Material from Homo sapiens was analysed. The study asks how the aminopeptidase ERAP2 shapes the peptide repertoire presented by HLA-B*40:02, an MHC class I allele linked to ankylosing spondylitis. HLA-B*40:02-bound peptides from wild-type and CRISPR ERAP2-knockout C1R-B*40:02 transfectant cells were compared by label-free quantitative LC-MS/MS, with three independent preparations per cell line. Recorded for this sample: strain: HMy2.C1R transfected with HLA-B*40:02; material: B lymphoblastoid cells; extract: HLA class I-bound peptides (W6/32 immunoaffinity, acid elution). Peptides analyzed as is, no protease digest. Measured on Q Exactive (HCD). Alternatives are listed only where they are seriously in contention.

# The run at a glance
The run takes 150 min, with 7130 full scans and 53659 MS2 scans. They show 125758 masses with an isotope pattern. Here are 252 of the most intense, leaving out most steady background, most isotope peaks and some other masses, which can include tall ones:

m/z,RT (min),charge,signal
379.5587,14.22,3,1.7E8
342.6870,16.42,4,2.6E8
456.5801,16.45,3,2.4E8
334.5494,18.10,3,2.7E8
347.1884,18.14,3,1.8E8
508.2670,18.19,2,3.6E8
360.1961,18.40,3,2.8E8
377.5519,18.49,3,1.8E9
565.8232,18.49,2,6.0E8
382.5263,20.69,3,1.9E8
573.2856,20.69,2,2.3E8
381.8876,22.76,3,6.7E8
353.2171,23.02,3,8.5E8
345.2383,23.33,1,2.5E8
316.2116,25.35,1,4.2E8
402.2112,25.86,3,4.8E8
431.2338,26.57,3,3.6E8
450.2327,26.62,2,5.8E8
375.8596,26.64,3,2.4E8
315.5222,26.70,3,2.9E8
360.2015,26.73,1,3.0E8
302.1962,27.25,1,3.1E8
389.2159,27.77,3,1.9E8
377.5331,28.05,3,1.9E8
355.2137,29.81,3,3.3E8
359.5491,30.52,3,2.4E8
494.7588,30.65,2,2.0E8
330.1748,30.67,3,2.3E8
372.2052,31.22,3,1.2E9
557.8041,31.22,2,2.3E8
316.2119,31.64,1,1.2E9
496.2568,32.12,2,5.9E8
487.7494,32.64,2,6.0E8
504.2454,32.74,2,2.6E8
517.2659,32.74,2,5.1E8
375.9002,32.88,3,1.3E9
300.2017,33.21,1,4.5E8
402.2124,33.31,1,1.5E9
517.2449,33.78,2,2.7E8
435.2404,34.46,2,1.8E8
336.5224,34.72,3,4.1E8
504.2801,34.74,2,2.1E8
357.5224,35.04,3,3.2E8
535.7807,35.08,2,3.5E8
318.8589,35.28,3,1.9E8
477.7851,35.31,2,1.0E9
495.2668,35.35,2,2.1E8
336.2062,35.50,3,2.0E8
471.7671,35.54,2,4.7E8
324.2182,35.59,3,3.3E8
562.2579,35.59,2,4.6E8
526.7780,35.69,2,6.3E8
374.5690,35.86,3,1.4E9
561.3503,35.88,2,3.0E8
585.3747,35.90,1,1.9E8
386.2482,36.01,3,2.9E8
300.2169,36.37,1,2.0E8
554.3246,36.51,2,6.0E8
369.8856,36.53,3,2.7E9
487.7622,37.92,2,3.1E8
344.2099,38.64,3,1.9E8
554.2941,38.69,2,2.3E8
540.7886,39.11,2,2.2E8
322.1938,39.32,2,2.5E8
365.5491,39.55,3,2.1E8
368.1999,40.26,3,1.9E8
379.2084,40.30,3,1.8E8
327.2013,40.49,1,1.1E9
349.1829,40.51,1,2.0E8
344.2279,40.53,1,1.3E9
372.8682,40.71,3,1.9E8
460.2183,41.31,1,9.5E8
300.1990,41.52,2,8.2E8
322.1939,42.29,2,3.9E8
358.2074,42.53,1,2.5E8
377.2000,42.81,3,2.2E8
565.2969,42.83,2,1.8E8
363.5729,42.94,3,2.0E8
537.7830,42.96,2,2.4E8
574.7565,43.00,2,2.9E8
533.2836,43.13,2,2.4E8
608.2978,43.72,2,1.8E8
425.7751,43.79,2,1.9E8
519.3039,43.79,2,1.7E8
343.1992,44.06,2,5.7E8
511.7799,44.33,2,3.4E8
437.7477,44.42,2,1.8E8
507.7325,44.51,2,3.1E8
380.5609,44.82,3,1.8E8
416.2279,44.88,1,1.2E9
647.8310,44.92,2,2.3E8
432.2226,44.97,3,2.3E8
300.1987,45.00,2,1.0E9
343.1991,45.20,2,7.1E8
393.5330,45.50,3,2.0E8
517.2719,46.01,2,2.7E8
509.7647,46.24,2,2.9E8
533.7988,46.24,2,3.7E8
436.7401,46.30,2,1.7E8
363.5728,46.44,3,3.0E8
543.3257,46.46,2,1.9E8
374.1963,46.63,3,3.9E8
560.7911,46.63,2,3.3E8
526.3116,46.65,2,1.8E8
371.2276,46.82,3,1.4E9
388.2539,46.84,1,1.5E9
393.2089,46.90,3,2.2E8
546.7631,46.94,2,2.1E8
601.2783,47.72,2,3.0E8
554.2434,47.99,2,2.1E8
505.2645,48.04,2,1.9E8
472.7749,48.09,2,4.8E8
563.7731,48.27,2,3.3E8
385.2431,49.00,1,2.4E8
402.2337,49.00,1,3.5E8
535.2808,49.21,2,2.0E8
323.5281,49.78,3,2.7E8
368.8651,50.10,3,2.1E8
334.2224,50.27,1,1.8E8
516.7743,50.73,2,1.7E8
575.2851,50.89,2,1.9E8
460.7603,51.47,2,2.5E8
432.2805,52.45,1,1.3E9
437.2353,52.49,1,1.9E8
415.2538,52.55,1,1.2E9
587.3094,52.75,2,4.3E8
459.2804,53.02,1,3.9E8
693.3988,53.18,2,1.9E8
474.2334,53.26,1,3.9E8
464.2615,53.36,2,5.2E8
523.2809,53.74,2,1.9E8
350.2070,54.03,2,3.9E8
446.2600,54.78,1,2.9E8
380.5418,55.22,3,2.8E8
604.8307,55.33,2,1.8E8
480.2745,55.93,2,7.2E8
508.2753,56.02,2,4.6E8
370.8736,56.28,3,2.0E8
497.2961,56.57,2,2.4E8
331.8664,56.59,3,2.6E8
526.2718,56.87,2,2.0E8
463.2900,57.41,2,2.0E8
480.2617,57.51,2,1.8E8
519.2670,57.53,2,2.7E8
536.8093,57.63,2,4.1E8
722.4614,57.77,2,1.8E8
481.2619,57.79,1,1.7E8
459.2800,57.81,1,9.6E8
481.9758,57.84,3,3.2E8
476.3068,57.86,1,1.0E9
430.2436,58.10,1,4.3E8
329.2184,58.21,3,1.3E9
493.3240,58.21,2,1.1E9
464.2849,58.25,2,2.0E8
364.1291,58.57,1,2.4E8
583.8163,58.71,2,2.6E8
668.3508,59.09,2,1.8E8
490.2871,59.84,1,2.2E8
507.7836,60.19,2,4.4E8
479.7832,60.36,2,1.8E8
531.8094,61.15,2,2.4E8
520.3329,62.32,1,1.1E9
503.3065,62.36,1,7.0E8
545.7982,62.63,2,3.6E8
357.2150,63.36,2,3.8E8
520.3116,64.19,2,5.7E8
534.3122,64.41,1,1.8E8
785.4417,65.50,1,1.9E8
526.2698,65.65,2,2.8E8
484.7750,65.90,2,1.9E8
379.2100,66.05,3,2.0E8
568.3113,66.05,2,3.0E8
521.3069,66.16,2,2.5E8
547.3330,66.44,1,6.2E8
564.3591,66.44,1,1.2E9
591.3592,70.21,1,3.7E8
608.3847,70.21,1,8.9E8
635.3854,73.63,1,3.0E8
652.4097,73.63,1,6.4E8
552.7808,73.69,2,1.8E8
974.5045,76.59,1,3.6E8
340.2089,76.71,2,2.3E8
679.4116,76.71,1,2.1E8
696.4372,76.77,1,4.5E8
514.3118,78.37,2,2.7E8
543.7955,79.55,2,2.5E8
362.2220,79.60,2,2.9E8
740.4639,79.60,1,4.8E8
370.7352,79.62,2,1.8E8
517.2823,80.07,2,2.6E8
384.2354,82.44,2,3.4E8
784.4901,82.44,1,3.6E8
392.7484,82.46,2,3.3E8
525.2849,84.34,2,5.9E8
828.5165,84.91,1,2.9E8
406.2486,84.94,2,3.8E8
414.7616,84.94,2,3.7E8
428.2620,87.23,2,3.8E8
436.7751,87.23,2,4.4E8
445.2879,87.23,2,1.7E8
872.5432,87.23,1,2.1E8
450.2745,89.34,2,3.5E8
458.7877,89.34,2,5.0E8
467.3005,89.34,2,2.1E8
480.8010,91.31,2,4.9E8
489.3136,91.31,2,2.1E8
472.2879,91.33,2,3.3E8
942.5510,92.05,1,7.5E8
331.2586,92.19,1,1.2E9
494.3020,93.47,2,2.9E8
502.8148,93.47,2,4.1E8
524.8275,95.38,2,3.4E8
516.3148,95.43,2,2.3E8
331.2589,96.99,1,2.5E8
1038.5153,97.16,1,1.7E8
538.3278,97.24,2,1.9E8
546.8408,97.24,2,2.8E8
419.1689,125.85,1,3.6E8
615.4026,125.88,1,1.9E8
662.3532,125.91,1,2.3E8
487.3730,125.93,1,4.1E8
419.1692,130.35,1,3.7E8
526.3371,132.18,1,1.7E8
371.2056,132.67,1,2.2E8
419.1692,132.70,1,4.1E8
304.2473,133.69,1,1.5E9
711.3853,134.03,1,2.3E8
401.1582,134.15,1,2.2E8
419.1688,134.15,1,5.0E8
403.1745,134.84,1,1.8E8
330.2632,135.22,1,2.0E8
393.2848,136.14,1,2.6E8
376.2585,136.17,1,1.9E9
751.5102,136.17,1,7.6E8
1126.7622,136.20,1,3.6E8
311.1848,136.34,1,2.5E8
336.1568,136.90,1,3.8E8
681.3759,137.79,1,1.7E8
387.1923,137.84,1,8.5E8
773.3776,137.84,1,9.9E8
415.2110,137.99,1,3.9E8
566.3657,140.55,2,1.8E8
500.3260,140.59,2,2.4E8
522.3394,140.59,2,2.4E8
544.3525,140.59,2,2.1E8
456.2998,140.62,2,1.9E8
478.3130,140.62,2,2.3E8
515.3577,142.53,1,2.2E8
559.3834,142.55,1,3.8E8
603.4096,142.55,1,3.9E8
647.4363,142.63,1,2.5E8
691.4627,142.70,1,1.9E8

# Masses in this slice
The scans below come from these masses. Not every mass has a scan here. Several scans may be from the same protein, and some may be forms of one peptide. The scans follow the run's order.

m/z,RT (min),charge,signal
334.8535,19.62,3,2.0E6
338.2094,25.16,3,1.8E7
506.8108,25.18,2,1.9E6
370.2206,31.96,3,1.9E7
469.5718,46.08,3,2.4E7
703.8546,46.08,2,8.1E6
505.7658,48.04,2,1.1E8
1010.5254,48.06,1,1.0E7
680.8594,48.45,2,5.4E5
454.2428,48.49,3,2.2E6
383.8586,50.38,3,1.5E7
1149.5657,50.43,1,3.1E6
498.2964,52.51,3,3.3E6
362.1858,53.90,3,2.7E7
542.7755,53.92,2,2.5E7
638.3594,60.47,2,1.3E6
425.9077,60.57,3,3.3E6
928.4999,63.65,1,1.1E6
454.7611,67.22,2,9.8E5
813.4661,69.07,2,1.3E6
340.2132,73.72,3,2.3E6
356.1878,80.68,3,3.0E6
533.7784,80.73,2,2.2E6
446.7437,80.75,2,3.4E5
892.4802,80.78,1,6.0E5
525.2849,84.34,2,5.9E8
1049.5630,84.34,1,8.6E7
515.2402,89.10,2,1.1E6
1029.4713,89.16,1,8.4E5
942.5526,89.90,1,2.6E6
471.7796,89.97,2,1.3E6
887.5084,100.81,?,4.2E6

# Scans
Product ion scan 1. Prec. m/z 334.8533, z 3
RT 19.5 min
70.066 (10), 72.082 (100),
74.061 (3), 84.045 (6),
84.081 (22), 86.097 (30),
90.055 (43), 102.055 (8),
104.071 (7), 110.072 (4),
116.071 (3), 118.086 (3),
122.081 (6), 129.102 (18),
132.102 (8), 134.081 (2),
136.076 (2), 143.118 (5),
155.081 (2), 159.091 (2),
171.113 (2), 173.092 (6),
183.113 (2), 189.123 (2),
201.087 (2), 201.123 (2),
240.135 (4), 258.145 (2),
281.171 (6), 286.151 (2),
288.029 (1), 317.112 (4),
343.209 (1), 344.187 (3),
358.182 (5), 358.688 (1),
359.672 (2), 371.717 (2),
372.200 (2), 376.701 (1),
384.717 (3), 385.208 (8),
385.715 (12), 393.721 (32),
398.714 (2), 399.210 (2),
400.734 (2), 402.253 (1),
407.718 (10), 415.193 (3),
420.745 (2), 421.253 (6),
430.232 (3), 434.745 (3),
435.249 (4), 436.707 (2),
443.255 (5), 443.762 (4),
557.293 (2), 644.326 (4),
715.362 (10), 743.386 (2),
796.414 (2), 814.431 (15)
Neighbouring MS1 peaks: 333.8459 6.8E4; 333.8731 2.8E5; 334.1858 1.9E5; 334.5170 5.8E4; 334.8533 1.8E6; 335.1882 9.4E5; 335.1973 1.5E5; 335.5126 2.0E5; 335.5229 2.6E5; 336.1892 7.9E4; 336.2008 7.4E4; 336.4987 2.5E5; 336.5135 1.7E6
Peak identities:
90.055 y1 +A
189.123 y2 +V
258.145 b2 +KE
644.326 b5 +KEE
715.362 b6 +A
358.182 b6++
814.431 b7 +V
407.718 b7++
171.113 y2-H2O
240.135 b2-H2O
796.414 b7-H2O
398.714 b7-H2O++
399.210 b7-NH3++
173.092 int EA-CO
201.087 int EA
72.082 imm. V
84.045 imm. E-H2O
84.081 imm. K-NH3
102.055 imm. E
Top hit: KEKEEAVVA
Match probability: 98%
From: RNA-binding protein 42 (RBM42, Q9BTD8)

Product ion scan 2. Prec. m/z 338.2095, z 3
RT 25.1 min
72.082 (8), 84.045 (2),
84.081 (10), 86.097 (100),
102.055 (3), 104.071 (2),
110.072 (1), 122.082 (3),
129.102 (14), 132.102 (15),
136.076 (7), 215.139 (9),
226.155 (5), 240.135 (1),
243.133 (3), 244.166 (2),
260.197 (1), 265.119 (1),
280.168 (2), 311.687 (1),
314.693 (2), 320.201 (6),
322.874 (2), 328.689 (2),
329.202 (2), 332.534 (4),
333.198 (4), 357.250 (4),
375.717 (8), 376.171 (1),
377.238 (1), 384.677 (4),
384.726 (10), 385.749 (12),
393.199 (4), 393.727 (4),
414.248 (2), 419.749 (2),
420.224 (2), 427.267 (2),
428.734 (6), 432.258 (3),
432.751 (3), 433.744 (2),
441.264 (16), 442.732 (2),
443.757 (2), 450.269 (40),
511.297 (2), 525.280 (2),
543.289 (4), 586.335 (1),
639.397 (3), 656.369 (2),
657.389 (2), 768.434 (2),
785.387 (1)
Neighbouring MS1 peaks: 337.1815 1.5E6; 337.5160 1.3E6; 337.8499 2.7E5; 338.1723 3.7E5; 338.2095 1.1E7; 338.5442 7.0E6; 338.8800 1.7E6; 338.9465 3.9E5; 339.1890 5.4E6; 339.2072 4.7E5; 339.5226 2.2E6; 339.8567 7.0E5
Peak identities:
132.102 y1 +L
260.197 y2 +K
357.250 y3 +P
385.749 y6++ +KRE
450.269 y7++ +E
243.133 b2 +LE
656.369 b5 +KRE
328.689 b5++
441.264 b7++ +PK
377.238 y6-NH3++
432.258 b7-H2O++
432.751 b7-NH3++
215.139 a2
332.534 prec-NH3+++
226.155 int PK
414.248 int EKR
511.297 int KREP
543.289 int EKRE
84.045 imm. E-H2O
84.081 imm. K-NH3
86.097 imm. L/I
102.055 imm. E
Top hit: LEKREPKL
Match probability: 99%
From: Ribosome production factor 2 homolog (RPF2, Q9H7B2)

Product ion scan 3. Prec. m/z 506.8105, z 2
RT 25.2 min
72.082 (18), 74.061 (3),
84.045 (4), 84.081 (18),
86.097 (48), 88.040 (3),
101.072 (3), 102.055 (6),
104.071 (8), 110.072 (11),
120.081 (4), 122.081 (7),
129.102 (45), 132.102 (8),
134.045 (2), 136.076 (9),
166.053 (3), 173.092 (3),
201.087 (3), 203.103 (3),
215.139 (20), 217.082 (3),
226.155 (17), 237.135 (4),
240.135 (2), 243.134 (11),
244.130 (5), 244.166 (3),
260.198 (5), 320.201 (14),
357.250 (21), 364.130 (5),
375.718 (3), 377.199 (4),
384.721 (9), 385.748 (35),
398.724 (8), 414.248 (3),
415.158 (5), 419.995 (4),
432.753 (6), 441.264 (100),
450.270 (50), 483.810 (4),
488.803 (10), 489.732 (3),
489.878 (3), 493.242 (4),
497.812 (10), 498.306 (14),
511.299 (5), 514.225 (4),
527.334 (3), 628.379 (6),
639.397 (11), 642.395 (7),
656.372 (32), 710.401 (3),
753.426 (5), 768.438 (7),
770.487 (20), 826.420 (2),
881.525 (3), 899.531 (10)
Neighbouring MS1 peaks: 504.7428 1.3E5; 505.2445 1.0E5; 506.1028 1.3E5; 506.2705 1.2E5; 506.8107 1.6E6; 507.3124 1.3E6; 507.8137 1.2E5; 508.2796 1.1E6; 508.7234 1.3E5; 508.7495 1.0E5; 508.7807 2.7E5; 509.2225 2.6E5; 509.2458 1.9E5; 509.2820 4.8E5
The same neutral mass as scan 2, at another charge and at about the same time. Recurring here: scan 2's b2, b5, b7++, y1, y2, y3, y6++ and y7++.
Peak identities:
132.102 y1 +L
260.198 y2 +K
357.250 y3 +P
642.395 y5 +RE
770.487 y6 +K
385.748 y6++
899.531 y7 +E
450.270 y7++
243.134 b2 +LE
527.334 b4 +KR
656.372 b5 +E
753.426 b6 +P
881.525 b7 +K
441.264 b7++
432.753 b7-NH3++
215.139 a2
628.379 a5
226.155 int PK
414.248 int EKR
511.299 int KREP
84.045 imm. E-H2O
84.081 imm. K-NH3
86.097 imm. L/I
102.055 imm. E
Top hit: LEKREPKL
Match probability: 90%
Other candidates: LEKREPLK, probability 10%
More than one peptide fits the precursor and some of the fragments.
From: Ribosome production factor 2 homolog (RPF2, Q9H7B2)

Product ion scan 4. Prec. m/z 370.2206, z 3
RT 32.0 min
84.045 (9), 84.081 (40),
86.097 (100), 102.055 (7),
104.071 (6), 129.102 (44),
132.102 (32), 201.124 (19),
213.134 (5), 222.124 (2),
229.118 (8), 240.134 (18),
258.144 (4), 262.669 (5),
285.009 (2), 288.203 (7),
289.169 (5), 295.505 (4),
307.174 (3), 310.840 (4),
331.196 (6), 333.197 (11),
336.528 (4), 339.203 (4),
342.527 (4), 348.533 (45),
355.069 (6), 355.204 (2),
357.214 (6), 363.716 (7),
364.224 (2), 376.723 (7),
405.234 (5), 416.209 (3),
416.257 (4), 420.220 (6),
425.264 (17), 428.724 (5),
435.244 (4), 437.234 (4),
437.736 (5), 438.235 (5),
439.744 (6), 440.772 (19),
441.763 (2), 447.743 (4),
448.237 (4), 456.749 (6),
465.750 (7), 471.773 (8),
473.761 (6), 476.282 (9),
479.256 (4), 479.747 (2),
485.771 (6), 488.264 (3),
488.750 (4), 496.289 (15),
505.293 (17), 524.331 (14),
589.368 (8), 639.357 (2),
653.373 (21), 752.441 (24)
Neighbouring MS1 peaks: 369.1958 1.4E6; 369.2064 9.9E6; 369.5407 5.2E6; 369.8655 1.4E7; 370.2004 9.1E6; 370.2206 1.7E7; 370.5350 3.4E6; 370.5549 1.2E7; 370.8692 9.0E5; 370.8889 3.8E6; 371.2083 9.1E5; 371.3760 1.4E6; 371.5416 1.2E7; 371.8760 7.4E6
Peak identities:
132.102 y1 +L
288.203 y2 +R
425.264 y3 +H
213.134 y3++
524.331 y4 +V
262.669 y4++
653.373 y5 +E
752.441 y6 +V
376.723 y6++
440.772 y7++ +K
505.293 y8++ +E
229.118 b2 +VE
357.214 b3 +K
496.289 y8-H2O++
339.203 b3-H2O
201.124 a2
240.134 int EK-H2O
258.144 int EK
84.045 imm. E-H2O
84.081 imm. K-NH3
86.097 imm. L/I
102.055 imm. E
Top hit: VEKVEVHRL
Match probability: 99%
From: HAUS augmin-like complex subunit 4 (HAUS4, Q9H6D7)

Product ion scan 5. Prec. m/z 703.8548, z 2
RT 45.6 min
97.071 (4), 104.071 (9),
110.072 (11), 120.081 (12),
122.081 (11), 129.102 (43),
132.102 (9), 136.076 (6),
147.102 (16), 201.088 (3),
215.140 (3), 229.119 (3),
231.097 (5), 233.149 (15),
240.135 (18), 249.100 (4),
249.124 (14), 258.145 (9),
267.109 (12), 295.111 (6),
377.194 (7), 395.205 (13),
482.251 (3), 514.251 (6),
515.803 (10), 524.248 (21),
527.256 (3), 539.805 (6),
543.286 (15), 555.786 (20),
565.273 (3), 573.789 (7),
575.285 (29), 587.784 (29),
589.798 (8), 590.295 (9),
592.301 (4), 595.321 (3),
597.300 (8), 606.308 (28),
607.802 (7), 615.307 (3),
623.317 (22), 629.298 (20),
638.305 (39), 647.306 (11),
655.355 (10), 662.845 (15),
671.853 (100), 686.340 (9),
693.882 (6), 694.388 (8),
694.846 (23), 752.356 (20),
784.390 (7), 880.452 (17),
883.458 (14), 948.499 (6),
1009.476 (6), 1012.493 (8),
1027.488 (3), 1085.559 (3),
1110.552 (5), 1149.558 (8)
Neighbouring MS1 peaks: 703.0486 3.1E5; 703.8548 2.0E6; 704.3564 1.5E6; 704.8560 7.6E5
Peak identities:
132.102 y1 +L
233.149 y2 +T
527.256 y4 +M[+15.9949]F
655.355 y5 +K
784.390 y6 +E
883.458 y7 +V
1012.493 y8 +E
1149.558 y9 +H
575.285 y9++
258.145 b2 +KE
395.205 b3 +H
524.248 b4 +E
623.317 b5 +V
752.356 b6 +E
880.452 b7 +K
1027.488 b8 +M[+15.9949]
514.251 b8++
587.784 b9++ +F
638.305 b10++ +T
215.140 y2-H2O
948.499 y8-CH4SO
1085.559 y9-CH4SO
543.286 y9-CH4SO++
240.135 b2-H2O
377.194 b3-H2O
1009.476 b8-H2O
1110.552 b9-CH4SO
629.298 b10-H2O++
595.321 a5
671.853 prec-CH4SO++
694.846 prec-H2O++
229.119 int EV
249.100 int EH-H2O
249.124 int FT
267.109 int EH
295.111 int M[+15.9949]F
110.072 imm. H
120.081 imm. F
Top hit: KEHEVEKM[+15.9949]FTL
Match probability: 99%
From: Vacuolar protein sorting-associated protein 33A (VPS33A, Q96AX1)

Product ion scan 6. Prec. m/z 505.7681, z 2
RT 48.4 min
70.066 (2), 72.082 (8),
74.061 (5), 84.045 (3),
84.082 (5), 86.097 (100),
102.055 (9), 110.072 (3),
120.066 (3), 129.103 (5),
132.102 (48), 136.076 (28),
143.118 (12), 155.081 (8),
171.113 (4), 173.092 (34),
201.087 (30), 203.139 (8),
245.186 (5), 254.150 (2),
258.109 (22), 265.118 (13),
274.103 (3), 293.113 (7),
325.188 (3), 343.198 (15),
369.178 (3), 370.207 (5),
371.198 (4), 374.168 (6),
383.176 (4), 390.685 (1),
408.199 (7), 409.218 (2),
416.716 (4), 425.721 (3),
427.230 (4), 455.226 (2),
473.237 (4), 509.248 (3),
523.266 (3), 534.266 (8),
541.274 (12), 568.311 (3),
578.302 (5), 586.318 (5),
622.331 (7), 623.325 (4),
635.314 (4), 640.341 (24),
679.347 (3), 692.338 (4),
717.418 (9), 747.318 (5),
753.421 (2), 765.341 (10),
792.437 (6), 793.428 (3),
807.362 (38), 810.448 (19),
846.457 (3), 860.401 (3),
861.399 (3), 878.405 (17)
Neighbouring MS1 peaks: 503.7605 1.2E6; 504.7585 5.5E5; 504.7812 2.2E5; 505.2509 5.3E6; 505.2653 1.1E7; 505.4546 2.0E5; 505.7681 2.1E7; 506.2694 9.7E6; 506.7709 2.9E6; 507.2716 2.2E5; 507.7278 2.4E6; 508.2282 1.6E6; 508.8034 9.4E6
Peak identities:
132.102 y1 +L
370.207 y3 +HT
427.230 y4 +G
541.274 y5 +N
640.341 y6 +V
753.421 y7 +I
810.448 y8 +G
201.087 b2 +AE
258.109 b3 +G
409.218 y4-H2O
523.266 y5-H2O
622.331 y6-H2O
792.437 y8-H2O
793.428 y8-NH3
173.092 a2
143.118 int GI-CO
171.113 int GI
408.199 int VNGH
72.082 imm. V
74.061 imm. T
84.045 imm. E-H2O
86.097 imm. L/I
102.055 imm. E
110.072 imm. H
Top hit: AEGIVNGHTL
Match probability: 99%
From: Elongator complex protein 4 (ELP4, Q96EB1)

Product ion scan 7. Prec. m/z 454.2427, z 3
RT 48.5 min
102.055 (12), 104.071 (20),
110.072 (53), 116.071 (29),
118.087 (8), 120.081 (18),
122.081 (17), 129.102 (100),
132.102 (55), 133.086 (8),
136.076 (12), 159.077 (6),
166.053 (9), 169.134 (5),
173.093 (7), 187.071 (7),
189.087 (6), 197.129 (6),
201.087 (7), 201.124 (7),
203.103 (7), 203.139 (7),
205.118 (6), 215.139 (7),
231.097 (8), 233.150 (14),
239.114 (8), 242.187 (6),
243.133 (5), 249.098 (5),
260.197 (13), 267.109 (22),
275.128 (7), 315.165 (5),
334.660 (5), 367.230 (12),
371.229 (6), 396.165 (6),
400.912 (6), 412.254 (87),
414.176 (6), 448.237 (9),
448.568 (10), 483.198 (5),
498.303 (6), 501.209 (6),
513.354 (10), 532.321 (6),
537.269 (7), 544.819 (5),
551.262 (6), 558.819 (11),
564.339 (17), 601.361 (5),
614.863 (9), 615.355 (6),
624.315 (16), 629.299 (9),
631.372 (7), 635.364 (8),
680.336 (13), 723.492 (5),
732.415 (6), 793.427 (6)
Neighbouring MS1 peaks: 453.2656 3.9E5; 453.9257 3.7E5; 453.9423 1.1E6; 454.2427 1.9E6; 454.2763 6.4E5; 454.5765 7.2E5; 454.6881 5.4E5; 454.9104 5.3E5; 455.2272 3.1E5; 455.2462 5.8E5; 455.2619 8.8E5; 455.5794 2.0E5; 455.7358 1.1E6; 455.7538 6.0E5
Peak identities:
132.102 y1 +L
260.197 y2 +K
631.372 y5 +EEL
732.415 y6 +T
267.109 b2 +HE
414.176 b3 +F
501.209 b4 +S
629.299 b5 +K
551.262 b9++
242.187 y2-H2O
249.098 b2-H2O
396.165 b3-H2O
483.198 b4-H2O
239.114 a2
448.237 prec-H2O+++
448.568 prec-NH3+++
371.229 int ELK
102.055 imm. E
110.072 imm. H
120.081 imm. F
Top hit: HEFSKTEELKL
Match probability: 99%
From: X-linked retinitis pigmentosa GTPase regulator (RPGR, Q92834)

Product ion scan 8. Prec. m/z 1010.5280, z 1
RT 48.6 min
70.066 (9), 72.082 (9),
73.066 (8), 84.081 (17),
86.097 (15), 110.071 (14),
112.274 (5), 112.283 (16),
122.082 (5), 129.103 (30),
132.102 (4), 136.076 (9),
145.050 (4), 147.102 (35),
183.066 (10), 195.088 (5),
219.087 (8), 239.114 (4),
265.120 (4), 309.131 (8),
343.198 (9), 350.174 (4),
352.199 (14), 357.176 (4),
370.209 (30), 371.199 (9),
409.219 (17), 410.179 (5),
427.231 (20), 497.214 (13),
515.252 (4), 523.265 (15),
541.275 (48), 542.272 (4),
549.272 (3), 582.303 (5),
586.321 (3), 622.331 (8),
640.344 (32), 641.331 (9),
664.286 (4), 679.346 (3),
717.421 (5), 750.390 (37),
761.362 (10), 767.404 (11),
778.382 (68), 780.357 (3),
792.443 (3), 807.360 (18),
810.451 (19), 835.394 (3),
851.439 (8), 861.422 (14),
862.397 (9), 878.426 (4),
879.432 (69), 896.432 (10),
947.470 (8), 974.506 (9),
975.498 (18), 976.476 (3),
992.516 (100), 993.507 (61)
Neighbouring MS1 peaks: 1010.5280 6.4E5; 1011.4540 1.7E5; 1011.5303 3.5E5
The same neutral mass as scan 6, at another charge and at about the same time. Recurring here: that scan's y1, y3, y4, y5, y6 and y8.
Peak identities:
132.102 y1 +L
370.209 y3 +HT
427.231 y4 +G
541.275 y5 +N
640.344 y6 +V
810.451 y8 +GI
371.199 b4
641.331 b7 +VNG
778.382 b8 +H
879.432 b9 +T
352.199 y3-H2O
409.219 y4-H2O
523.265 y5-H2O
622.331 y6-H2O
792.443 y8-H2O
761.362 b8-NH3
861.422 b9-H2O
862.397 b9-NH3
343.198 a4
750.390 a8
851.439 a9
992.516 prec-H2O
993.507 prec-NH3
195.088 int GH
239.114 int HT
309.131 int NGH
410.179 int NGHT
72.082 imm. V
86.097 imm. L/I
110.071 imm. H
Top hit: AEGIVNGHTL
Match probability: 99%
From: Elongator complex protein 4 (ELP4, Q96EB1)

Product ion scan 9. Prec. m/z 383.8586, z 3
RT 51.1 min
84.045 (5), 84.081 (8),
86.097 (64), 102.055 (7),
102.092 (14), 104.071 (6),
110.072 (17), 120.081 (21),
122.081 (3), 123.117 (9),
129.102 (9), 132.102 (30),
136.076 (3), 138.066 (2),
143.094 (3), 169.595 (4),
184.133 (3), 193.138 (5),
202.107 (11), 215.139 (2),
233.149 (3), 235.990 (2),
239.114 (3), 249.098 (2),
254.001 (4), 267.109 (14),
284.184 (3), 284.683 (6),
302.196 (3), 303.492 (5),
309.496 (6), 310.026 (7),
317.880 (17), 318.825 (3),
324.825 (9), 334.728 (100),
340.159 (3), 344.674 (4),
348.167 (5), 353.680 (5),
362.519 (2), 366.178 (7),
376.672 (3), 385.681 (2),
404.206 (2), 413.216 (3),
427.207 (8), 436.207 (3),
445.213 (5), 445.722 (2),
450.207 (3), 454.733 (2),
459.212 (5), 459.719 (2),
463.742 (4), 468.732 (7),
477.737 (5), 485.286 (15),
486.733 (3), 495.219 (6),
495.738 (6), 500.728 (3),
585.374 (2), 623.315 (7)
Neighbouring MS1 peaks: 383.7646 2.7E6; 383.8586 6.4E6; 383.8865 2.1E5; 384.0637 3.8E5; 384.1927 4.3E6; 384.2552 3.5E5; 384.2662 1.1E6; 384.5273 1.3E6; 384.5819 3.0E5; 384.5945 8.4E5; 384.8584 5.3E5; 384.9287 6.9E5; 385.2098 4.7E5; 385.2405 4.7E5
Against scan 5, the neutral mass is about 257.14 Da lighter. Shared peaks include that scan's y1 and y2. Moved by the same mass, divided by the ion's charge: scan 5's b4 to 267.109 (b2 here), b5 to 366.178 (b3 here), b6 to 495.219 (b4 here), b7 to 623.315 (b5 here), b8++ to 385.681 (b6++ here).
Peak identities:
132.102 y1 +L
233.149 y2 +T
267.109 b2 +HE
366.178 b3 +V
495.219 b4 +E
623.315 b5 +K
385.681 b6++ +M[+15.9949]
459.212 b7++ +F
215.139 y2-H2O
249.098 b2-H2O
348.167 b3-H2O
376.672 b6-H2O++
450.207 b7-H2O++
500.728 b8-H2O++
239.114 a2
84.045 imm. E-H2O
84.081 imm. K-NH3
86.097 imm. L/I
102.055 imm. E
110.072 imm. H
120.081 imm. F
Top hit: HEVEKM[+15.9949]FTL
Match probability: 99%
From: Vacuolar protein sorting-associated protein 33A (VPS33A, Q96AX1)

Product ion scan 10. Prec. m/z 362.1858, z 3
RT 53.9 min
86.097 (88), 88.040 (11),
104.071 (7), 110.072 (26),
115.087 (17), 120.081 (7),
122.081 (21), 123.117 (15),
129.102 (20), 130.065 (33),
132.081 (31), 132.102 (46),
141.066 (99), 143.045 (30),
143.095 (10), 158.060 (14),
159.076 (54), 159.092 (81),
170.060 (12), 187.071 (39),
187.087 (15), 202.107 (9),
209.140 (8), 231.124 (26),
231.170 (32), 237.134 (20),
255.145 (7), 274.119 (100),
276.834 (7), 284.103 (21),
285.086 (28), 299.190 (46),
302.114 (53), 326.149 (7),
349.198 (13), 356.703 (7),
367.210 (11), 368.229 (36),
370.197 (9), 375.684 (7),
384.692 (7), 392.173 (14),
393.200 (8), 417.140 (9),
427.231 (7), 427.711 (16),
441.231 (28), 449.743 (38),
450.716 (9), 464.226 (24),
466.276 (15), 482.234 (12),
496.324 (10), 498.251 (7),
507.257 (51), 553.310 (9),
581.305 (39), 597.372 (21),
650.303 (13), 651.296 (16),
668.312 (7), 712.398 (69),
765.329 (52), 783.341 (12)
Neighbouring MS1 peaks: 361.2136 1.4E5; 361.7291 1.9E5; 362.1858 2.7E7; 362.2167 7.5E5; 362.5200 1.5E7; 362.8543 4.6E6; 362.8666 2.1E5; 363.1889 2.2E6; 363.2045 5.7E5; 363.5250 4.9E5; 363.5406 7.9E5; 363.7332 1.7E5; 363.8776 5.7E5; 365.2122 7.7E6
Peak identities:
132.102 y1 +L
231.170 y2 +V
368.229 y3 +H
496.324 y4 +K
597.372 y5 +T
299.190 y5++
712.398 y6 +D
356.703 y6++
449.743 y7++ +W
507.257 y8++ +D
187.071 b2 +AD
441.231 y7-NH3++
498.251 y8-H2O++
159.076 a2
209.140 int HV-CO
237.134 int HV
274.119 int DW-CO
302.114 int DW
349.198 int TKH-H2O
367.210 int TKH
417.140 int DWD
466.276 int TKHV
482.234 int DTKH
86.097 imm. L/I
88.040 imm. D
110.072 imm. H
159.092 imm. W
Top hit: ADWDTKHVL
Match probability: 99%
From: Eukaryotic translation initiation factor 3 subunit I (EIF3I, Q13347)

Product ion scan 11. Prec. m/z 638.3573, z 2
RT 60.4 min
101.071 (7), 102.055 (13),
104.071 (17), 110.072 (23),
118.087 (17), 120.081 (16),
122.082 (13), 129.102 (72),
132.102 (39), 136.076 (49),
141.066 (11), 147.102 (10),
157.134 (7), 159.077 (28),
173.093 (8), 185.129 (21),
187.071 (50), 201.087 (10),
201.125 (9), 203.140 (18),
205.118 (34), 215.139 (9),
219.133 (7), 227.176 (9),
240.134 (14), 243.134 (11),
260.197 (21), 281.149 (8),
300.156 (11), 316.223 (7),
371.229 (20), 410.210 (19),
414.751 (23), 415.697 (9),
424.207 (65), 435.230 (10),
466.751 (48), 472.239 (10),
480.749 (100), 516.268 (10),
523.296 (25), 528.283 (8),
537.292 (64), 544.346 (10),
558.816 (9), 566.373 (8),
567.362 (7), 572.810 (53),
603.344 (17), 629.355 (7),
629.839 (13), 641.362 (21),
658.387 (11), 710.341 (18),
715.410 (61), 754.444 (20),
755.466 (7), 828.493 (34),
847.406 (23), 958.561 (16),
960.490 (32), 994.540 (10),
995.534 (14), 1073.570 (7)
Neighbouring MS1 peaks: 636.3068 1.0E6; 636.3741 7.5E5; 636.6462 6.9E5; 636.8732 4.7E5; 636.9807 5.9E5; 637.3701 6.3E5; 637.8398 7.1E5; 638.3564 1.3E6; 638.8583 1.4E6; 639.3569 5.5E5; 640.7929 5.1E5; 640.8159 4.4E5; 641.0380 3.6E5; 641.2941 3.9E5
Peak identities:
132.102 y1 +L
203.140 y2 +A
316.223 y3 +I
710.341 b6
847.406 b7 +H
424.207 b7++
960.490 b8 +I
480.749 b8++
1073.570 b9 +I
537.292 b9++
572.810 b10++ +A
185.129 y2-H2O
240.134 b2-H2O
415.697 b7-NH3++
472.239 b8-NH3++
528.283 b9-H2O++
629.355 prec-H2O++
629.839 prec-NH3++
102.055 imm. E
110.072 imm. H
Top hit: KESDHIHIIAL
Match probability: 99%
From: Ubiquitin thioesterase OTUB1 (OTUB1, Q96FW1)

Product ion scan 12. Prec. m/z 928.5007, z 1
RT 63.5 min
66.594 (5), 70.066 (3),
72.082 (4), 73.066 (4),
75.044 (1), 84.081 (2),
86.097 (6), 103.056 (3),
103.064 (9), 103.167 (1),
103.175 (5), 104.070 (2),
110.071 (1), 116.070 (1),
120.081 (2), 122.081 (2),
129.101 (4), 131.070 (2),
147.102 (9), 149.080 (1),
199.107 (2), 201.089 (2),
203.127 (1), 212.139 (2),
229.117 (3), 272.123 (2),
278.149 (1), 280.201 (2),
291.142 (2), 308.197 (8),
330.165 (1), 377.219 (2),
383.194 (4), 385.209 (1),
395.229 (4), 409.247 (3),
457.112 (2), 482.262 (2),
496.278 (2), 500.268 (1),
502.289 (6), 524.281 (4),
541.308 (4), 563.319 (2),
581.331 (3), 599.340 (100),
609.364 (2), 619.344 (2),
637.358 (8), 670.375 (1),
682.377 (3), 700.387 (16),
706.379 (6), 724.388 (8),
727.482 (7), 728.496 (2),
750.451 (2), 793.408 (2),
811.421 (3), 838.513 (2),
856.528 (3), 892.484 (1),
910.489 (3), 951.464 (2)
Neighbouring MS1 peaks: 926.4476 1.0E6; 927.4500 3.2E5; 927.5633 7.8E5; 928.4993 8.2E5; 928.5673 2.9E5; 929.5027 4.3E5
Peak identities:
502.289 y5
599.340 y6 +P
700.387 y7 +T
229.117 b2 +VE
330.165 b3 +T
524.281 b5 +PP
637.358 b6 +L
724.388 b7 +S
811.421 b8 +S
581.331 y6-H2O
682.377 y7-H2O
619.344 b6-H2O
706.379 b7-H2O
793.408 b8-H2O
496.278 a5
609.364 a6
910.489 prec-H2O
199.107 int TP
308.197 int PPL
385.209 int PLSS
395.229 int PPLS
409.247 int TPPL
482.262 int PPLSS
70.066 imm. P
72.082 imm. V
86.097 imm. L/I
Top hit: VETPPLSSV
Match probability: 99%
From: GTPase-activating protein and VPS9 domain-containing protein 1 (GAPVD1, Q14C86)

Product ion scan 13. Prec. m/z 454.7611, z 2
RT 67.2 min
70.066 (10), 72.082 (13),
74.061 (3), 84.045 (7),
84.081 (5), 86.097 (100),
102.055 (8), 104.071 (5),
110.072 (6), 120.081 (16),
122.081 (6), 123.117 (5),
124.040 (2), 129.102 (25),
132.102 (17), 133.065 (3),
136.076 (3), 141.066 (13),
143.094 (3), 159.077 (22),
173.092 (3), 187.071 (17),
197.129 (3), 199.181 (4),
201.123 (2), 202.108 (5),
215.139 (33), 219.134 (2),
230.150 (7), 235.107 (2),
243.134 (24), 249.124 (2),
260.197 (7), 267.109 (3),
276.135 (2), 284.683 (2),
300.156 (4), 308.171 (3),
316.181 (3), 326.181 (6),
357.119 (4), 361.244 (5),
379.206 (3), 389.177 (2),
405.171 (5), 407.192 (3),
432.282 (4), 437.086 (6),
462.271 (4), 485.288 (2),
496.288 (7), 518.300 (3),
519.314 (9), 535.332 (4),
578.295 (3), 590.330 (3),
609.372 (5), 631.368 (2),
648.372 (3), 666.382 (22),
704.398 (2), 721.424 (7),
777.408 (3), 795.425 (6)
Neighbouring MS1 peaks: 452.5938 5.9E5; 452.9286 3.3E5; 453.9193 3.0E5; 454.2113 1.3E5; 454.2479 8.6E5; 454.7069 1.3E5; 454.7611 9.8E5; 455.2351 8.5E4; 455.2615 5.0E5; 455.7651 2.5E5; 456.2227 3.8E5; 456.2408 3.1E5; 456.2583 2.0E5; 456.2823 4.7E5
Peak identities:
132.102 y1 +L
260.197 y2 +K
361.244 y3 +T
432.282 y4 +A
519.314 y5 +S
666.382 y6 +F
795.425 y7 +E
243.134 b2 +LE
777.408 b7
648.372 y6-H2O
215.139 a2
141.066 int SA-H2O
159.077 int SA
173.092 int AT
230.150 int TK
235.107 int FS
407.192 int FSAT
74.061 imm. T
84.045 imm. E-H2O
84.081 imm. K-NH3
86.097 imm. L/I
102.055 imm. E
120.081 imm. F
Top hit: LEFSATKL
Match probability: 90%
From: Bifunctional glutamate/proline--tRNA ligase (EPRS1, P07814)

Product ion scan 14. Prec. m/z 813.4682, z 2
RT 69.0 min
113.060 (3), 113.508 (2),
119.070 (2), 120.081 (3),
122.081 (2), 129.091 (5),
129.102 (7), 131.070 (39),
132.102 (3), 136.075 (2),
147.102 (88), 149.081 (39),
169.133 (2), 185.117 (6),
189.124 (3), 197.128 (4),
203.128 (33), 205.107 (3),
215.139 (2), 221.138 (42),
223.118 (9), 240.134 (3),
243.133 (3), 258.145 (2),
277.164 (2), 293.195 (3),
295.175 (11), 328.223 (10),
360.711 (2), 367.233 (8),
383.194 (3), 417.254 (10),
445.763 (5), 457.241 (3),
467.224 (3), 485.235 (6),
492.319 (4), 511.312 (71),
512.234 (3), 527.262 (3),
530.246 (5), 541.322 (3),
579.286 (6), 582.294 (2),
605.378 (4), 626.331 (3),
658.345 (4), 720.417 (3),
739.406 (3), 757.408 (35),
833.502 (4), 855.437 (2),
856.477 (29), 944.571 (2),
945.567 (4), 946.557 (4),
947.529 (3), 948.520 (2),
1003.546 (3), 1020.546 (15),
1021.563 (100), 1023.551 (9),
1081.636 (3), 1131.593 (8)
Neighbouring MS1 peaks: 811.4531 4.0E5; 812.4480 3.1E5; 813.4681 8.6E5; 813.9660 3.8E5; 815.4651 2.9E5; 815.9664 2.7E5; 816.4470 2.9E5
Peak identities: none made
Top hit: not identified

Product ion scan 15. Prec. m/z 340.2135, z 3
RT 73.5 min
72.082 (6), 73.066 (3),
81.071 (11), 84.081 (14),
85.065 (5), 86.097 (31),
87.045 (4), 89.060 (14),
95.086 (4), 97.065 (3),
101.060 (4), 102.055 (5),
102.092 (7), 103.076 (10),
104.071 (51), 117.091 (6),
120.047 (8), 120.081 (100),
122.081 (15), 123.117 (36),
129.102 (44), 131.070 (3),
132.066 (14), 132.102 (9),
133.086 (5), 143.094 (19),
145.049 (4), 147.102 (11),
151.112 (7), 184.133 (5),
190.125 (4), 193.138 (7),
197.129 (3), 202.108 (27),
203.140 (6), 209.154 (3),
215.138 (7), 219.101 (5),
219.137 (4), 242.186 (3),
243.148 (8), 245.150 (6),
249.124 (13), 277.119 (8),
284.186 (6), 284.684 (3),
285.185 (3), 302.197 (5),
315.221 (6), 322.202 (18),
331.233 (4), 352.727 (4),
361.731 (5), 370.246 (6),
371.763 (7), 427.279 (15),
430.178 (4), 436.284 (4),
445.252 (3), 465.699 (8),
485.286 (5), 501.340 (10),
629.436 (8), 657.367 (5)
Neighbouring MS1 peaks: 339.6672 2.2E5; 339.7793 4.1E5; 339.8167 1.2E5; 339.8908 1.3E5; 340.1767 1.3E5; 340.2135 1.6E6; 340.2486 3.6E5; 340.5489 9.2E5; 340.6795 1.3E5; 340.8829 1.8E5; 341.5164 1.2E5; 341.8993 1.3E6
Peak identities:
132.102 y1 +L
203.140 y2 +A
331.233 y3 +K
501.340 y5 +GL
629.436 y6 +K
315.221 y6++
371.763 y7++ +L
436.284 y8++ +E
277.119 b2 +FE
427.279 y8-H2O++
249.124 a2
370.246 int GLKA
84.081 imm. K-NH3
86.097 imm. L/I
102.055 imm. E
120.081 imm. F
Top hit: FELKGLKAL
Match probability: 99%
From: Lysine-specific demethylase 2B (KDM2B, Q8NHM5)

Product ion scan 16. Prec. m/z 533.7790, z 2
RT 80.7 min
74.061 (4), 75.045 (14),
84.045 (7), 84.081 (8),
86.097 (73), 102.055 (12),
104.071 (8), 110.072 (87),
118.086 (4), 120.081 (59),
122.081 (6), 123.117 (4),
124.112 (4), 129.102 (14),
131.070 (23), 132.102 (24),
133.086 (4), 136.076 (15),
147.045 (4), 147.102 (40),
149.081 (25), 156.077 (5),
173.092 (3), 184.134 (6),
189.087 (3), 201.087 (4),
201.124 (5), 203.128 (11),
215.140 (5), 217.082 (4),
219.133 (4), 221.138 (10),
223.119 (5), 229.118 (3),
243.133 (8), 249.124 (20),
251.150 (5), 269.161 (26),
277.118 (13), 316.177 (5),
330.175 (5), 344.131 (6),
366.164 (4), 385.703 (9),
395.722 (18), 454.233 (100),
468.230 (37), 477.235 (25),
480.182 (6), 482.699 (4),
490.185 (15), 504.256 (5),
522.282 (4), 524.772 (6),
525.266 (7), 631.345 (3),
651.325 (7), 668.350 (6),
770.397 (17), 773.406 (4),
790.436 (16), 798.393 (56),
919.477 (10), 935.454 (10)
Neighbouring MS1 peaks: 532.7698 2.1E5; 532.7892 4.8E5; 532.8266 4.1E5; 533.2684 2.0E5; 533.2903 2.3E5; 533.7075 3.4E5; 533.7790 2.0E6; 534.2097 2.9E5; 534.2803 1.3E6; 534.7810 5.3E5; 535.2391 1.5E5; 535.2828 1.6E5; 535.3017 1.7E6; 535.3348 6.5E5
Peak identities:
132.102 y1 +L
269.161 y2 +H
790.436 y6
395.722 y6++
919.477 y7 +E
277.118 b2 +FE
504.256 b4 +AR
651.325 b5 +F
798.393 b6 +F
935.454 b7 +H
468.230 b7++
251.150 y2-H2O
773.406 y6-NH3
249.124 a2
770.397 a6
524.772 prec-H2O++
525.266 prec-NH3++
173.092 int EA-CO
201.087 int EA
522.282 int ARFF
84.045 imm. E-H2O
86.097 imm. L/I
102.055 imm. E
110.072 imm. H
120.081 imm. F
Top hit: FEARFFHL
Match probability: 99%
From: Eukaryotic translation initiation factor 3 subunit I (EIF3I, Q13347)

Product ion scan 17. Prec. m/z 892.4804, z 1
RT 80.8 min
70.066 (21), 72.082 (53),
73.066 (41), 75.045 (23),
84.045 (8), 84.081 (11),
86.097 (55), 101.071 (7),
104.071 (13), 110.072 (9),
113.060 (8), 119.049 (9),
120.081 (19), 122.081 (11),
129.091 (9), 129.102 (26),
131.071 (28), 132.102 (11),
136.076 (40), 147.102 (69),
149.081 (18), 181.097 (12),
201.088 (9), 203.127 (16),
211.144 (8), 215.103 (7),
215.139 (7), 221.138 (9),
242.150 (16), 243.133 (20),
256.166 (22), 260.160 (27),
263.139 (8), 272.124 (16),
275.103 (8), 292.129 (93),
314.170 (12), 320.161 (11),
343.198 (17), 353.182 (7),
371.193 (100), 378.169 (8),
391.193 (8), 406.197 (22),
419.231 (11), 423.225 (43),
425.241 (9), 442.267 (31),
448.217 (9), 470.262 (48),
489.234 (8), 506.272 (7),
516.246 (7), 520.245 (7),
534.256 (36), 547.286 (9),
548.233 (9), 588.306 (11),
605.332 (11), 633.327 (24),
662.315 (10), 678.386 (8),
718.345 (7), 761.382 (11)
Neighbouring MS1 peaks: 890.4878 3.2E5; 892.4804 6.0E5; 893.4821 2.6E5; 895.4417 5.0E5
Peak identities:
132.102 y1 +L
260.160 y2 +Q
423.225 y3 +Y
678.386 y6 +VGV
215.103 b2 +VD
314.170 b3 +V
371.193 b4 +G
470.262 b5 +V
633.327 b6 +Y
761.382 b7 +Q
242.150 y2-H2O
353.182 b4-H2O
343.198 a4
442.267 a5
605.332 a6
256.166 int VGV
272.124 int DVG
320.161 int GVY
419.231 int VGVY
448.217 int GVYQ
72.082 imm. V
84.045 imm. Q-NH3
86.097 imm. L/I
101.071 imm. Q
136.076 imm. Y
Top hit: VDVGVYQL
Match probability: 99%
From: Charged multivesicular body protein 7 (CHMP7, Q8WUX9)

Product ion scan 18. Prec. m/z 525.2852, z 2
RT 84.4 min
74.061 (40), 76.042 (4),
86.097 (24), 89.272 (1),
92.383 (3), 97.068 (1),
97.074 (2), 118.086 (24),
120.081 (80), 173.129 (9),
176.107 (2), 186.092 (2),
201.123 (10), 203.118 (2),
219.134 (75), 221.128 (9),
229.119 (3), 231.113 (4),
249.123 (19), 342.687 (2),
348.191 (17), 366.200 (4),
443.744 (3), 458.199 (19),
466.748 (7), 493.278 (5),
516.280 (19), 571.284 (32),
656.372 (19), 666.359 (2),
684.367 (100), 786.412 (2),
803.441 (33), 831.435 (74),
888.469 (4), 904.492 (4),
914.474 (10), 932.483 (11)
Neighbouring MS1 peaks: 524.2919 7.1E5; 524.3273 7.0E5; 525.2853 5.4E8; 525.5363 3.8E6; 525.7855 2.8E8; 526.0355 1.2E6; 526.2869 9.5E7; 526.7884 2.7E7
Peak identities:
118.086 y1 +V
219.134 y2 +T
366.200 y3 +F
458.199 b4
571.284 b5 +L
684.367 b6 +L
342.687 b6++
831.435 b7 +F
932.483 b8 +T
466.748 b8++
201.123 y2-H2O
348.191 y3-H2O
666.359 b6-H2O
914.474 b8-H2O
656.372 a6
803.441 a7
904.492 a8
516.280 prec-H2O++
221.128 int FT-CO
229.119 int DL
231.113 int FT-H2O
249.123 int FT
74.061 imm. T
86.097 imm. L/I
120.081 imm. F
Top hit: REGDLLFTV
Match probability: 99%
From: Eukaryotic translation initiation factor 3 subunit I (EIF3I, Q13347)

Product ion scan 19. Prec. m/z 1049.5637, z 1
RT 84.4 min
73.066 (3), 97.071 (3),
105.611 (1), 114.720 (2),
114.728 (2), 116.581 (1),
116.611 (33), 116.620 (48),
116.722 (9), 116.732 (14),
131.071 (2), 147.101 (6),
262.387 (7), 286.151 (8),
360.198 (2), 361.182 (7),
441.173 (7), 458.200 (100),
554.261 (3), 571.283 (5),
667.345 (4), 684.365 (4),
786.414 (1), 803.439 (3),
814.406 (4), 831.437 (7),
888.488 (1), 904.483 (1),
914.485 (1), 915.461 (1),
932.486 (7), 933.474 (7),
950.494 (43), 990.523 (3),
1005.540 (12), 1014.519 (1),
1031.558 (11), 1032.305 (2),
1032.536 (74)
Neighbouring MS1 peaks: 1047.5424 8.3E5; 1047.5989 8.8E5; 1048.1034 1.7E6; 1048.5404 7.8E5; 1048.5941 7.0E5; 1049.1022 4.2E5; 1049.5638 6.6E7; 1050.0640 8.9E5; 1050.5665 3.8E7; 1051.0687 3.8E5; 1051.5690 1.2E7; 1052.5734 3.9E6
The same neutral mass as scan 18, at another charge and at about the same time. The peaks in common include scan 18's b4, b5, b6, b7 and b8.
Peak identities:
286.151 b2 +RE
458.200 b4 +GD
571.283 b5 +L
684.365 b6 +L
831.437 b7 +F
932.486 b8 +T
441.173 b4-NH3
554.261 b5-NH3
667.345 b6-NH3
814.406 b7-NH3
915.461 b8-NH3
803.439 a7
904.483 a8
1031.558 prec-H2O
1032.536 prec-NH3
Top hit: REGDLLFTV
Match probability: 99%
From: Eukaryotic translation initiation factor 3 subunit I (EIF3I, Q13347)

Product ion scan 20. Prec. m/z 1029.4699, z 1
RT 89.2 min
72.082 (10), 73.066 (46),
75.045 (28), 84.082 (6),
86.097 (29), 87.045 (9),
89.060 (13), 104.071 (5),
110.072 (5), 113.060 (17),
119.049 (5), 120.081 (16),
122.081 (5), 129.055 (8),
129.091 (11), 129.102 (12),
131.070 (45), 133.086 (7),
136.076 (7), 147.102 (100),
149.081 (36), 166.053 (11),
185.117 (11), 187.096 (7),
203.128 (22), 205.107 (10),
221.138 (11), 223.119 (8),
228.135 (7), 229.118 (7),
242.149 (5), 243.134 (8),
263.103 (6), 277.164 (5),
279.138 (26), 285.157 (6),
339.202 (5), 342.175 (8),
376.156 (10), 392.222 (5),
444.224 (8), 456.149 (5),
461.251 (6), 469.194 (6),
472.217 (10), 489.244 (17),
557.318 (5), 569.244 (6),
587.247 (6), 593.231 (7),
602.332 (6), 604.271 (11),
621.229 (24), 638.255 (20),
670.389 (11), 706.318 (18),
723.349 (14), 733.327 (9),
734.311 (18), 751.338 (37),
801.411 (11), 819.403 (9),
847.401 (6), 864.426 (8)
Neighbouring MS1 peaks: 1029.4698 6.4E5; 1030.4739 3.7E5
Peak identities:
166.053 y1 +M[+15.9949]
279.138 y2 +I
392.222 y3 +I
263.103 b2 +FD
638.255 b6
751.338 b7 +I
864.426 b8 +I
621.229 b6-NH3
733.327 b7-H2O
734.311 b7-NH3
847.401 b8-NH3
723.349 a7
285.157 int GNI
342.175 int GGNI
86.097 imm. L/I
120.081 imm. F
Top hit: FDFGGNIIM[+15.9949]
Match probability: 99%
From: Eukaryotic translation initiation factor 3 subunit I (EIF3I, Q13347)

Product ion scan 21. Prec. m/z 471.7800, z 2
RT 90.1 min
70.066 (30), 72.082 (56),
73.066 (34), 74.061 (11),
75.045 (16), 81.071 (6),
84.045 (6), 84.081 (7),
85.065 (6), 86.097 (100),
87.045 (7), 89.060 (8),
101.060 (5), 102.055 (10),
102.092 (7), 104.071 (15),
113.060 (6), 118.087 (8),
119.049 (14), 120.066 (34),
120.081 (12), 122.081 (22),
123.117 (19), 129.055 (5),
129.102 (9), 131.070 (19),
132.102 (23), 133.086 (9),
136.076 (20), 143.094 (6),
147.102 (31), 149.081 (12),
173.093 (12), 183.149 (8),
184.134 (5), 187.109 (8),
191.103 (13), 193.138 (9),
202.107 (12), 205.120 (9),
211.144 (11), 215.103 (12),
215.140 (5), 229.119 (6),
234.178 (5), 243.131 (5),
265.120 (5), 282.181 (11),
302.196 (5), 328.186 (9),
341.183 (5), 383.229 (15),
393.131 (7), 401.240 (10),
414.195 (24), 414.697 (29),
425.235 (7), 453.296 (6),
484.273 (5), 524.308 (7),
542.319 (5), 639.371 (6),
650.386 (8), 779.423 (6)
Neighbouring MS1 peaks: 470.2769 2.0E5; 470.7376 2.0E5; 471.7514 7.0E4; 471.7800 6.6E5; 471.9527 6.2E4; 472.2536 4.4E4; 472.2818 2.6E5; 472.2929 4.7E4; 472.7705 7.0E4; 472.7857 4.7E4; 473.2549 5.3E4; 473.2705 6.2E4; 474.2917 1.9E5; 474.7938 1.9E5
Peak identities:
120.066 y1 +T
191.103 y2 +A
401.240 y4 +PL
215.103 b2 +VD
328.186 b3 +L
542.319 b5 +LT
639.371 b6 +P
102.055 y1-H2O
173.093 y2-H2O
383.229 y4-H2O
484.273 y5-H2O
524.308 b5-H2O
187.109 a2
282.181 int PLA
70.066 imm. P
72.082 imm. V
74.061 imm. T
86.097 imm. L/I
Top hit: VDLLTPLAT
Match probability: 95%
From: Vacuolar protein sorting-associated protein 33A (VPS33A, Q96AX1)

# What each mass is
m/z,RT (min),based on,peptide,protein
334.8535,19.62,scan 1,KEKEEAVVA,RBM42
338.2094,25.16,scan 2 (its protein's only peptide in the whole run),LEKREPKL,RPF2 (rests on one peptide)
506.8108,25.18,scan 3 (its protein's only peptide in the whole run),LEKREPKL,RPF2 (rests on one peptide)
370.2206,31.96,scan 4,VEKVEVHRL,HAUS4
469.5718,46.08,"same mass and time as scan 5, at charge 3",KEHEVEKM[+15.9949]FTL,VPS33A
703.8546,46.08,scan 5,KEHEVEKM[+15.9949]FTL,VPS33A
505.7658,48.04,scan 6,AEGIVNGHTL,ELP4
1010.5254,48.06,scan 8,AEGIVNGHTL,ELP4
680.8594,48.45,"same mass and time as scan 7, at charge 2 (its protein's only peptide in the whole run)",HEFSKTEELKL,RPGR (rests on one peptide)
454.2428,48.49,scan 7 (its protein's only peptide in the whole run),HEFSKTEELKL,RPGR (rests on one peptide)
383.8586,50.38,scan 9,HEVEKM[+15.9949]FTL,VPS33A
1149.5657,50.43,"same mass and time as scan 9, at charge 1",HEVEKM[+15.9949]FTL,VPS33A
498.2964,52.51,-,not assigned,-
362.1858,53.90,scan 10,ADWDTKHVL,EIF3I
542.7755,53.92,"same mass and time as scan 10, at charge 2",ADWDTKHVL,EIF3I
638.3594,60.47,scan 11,KESDHIHIIAL,OTUB1
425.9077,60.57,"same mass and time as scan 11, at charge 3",KESDHIHIIAL,OTUB1
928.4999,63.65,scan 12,VETPPLSSV,GAPVD1
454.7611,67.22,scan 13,LEFSATKL,EPRS1
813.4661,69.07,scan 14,not assigned,-
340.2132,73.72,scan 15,FELKGLKAL,KDM2B
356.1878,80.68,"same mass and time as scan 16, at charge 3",FEARFFHL,EIF3I
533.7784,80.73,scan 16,FEARFFHL,EIF3I
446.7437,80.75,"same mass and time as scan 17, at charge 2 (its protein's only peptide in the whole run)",VDVGVYQL,CHMP7 (rests on one peptide)
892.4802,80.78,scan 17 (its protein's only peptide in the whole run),VDVGVYQL,CHMP7 (rests on one peptide)
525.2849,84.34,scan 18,REGDLLFTV,EIF3I
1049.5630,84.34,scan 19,REGDLLFTV,EIF3I
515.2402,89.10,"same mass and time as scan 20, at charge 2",FDFGGNIIM[+15.9949],EIF3I
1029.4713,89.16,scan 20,FDFGGNIIM[+15.9949],EIF3I
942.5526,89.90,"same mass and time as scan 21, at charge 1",VDLLTPLAT,VPS33A
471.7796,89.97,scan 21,VDLLTPLAT,VPS33A
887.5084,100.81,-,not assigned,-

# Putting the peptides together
- Scans 5, 9 and 21: 3 peptides of Vacuolar protein sorting-associated protein 33A (VPS33A, Q96AX1). These scans cover residues 56-66 and 234-242 of its 596 residues.
- Scans 10, 16, 18, 19 and 20: 4 peptides of Eukaryotic translation initiation factor 3 subunit I (EIF3I, Q13347). These scans cover residues 20-28, 60-68, 101-109 and 265-272 of its 325 residues.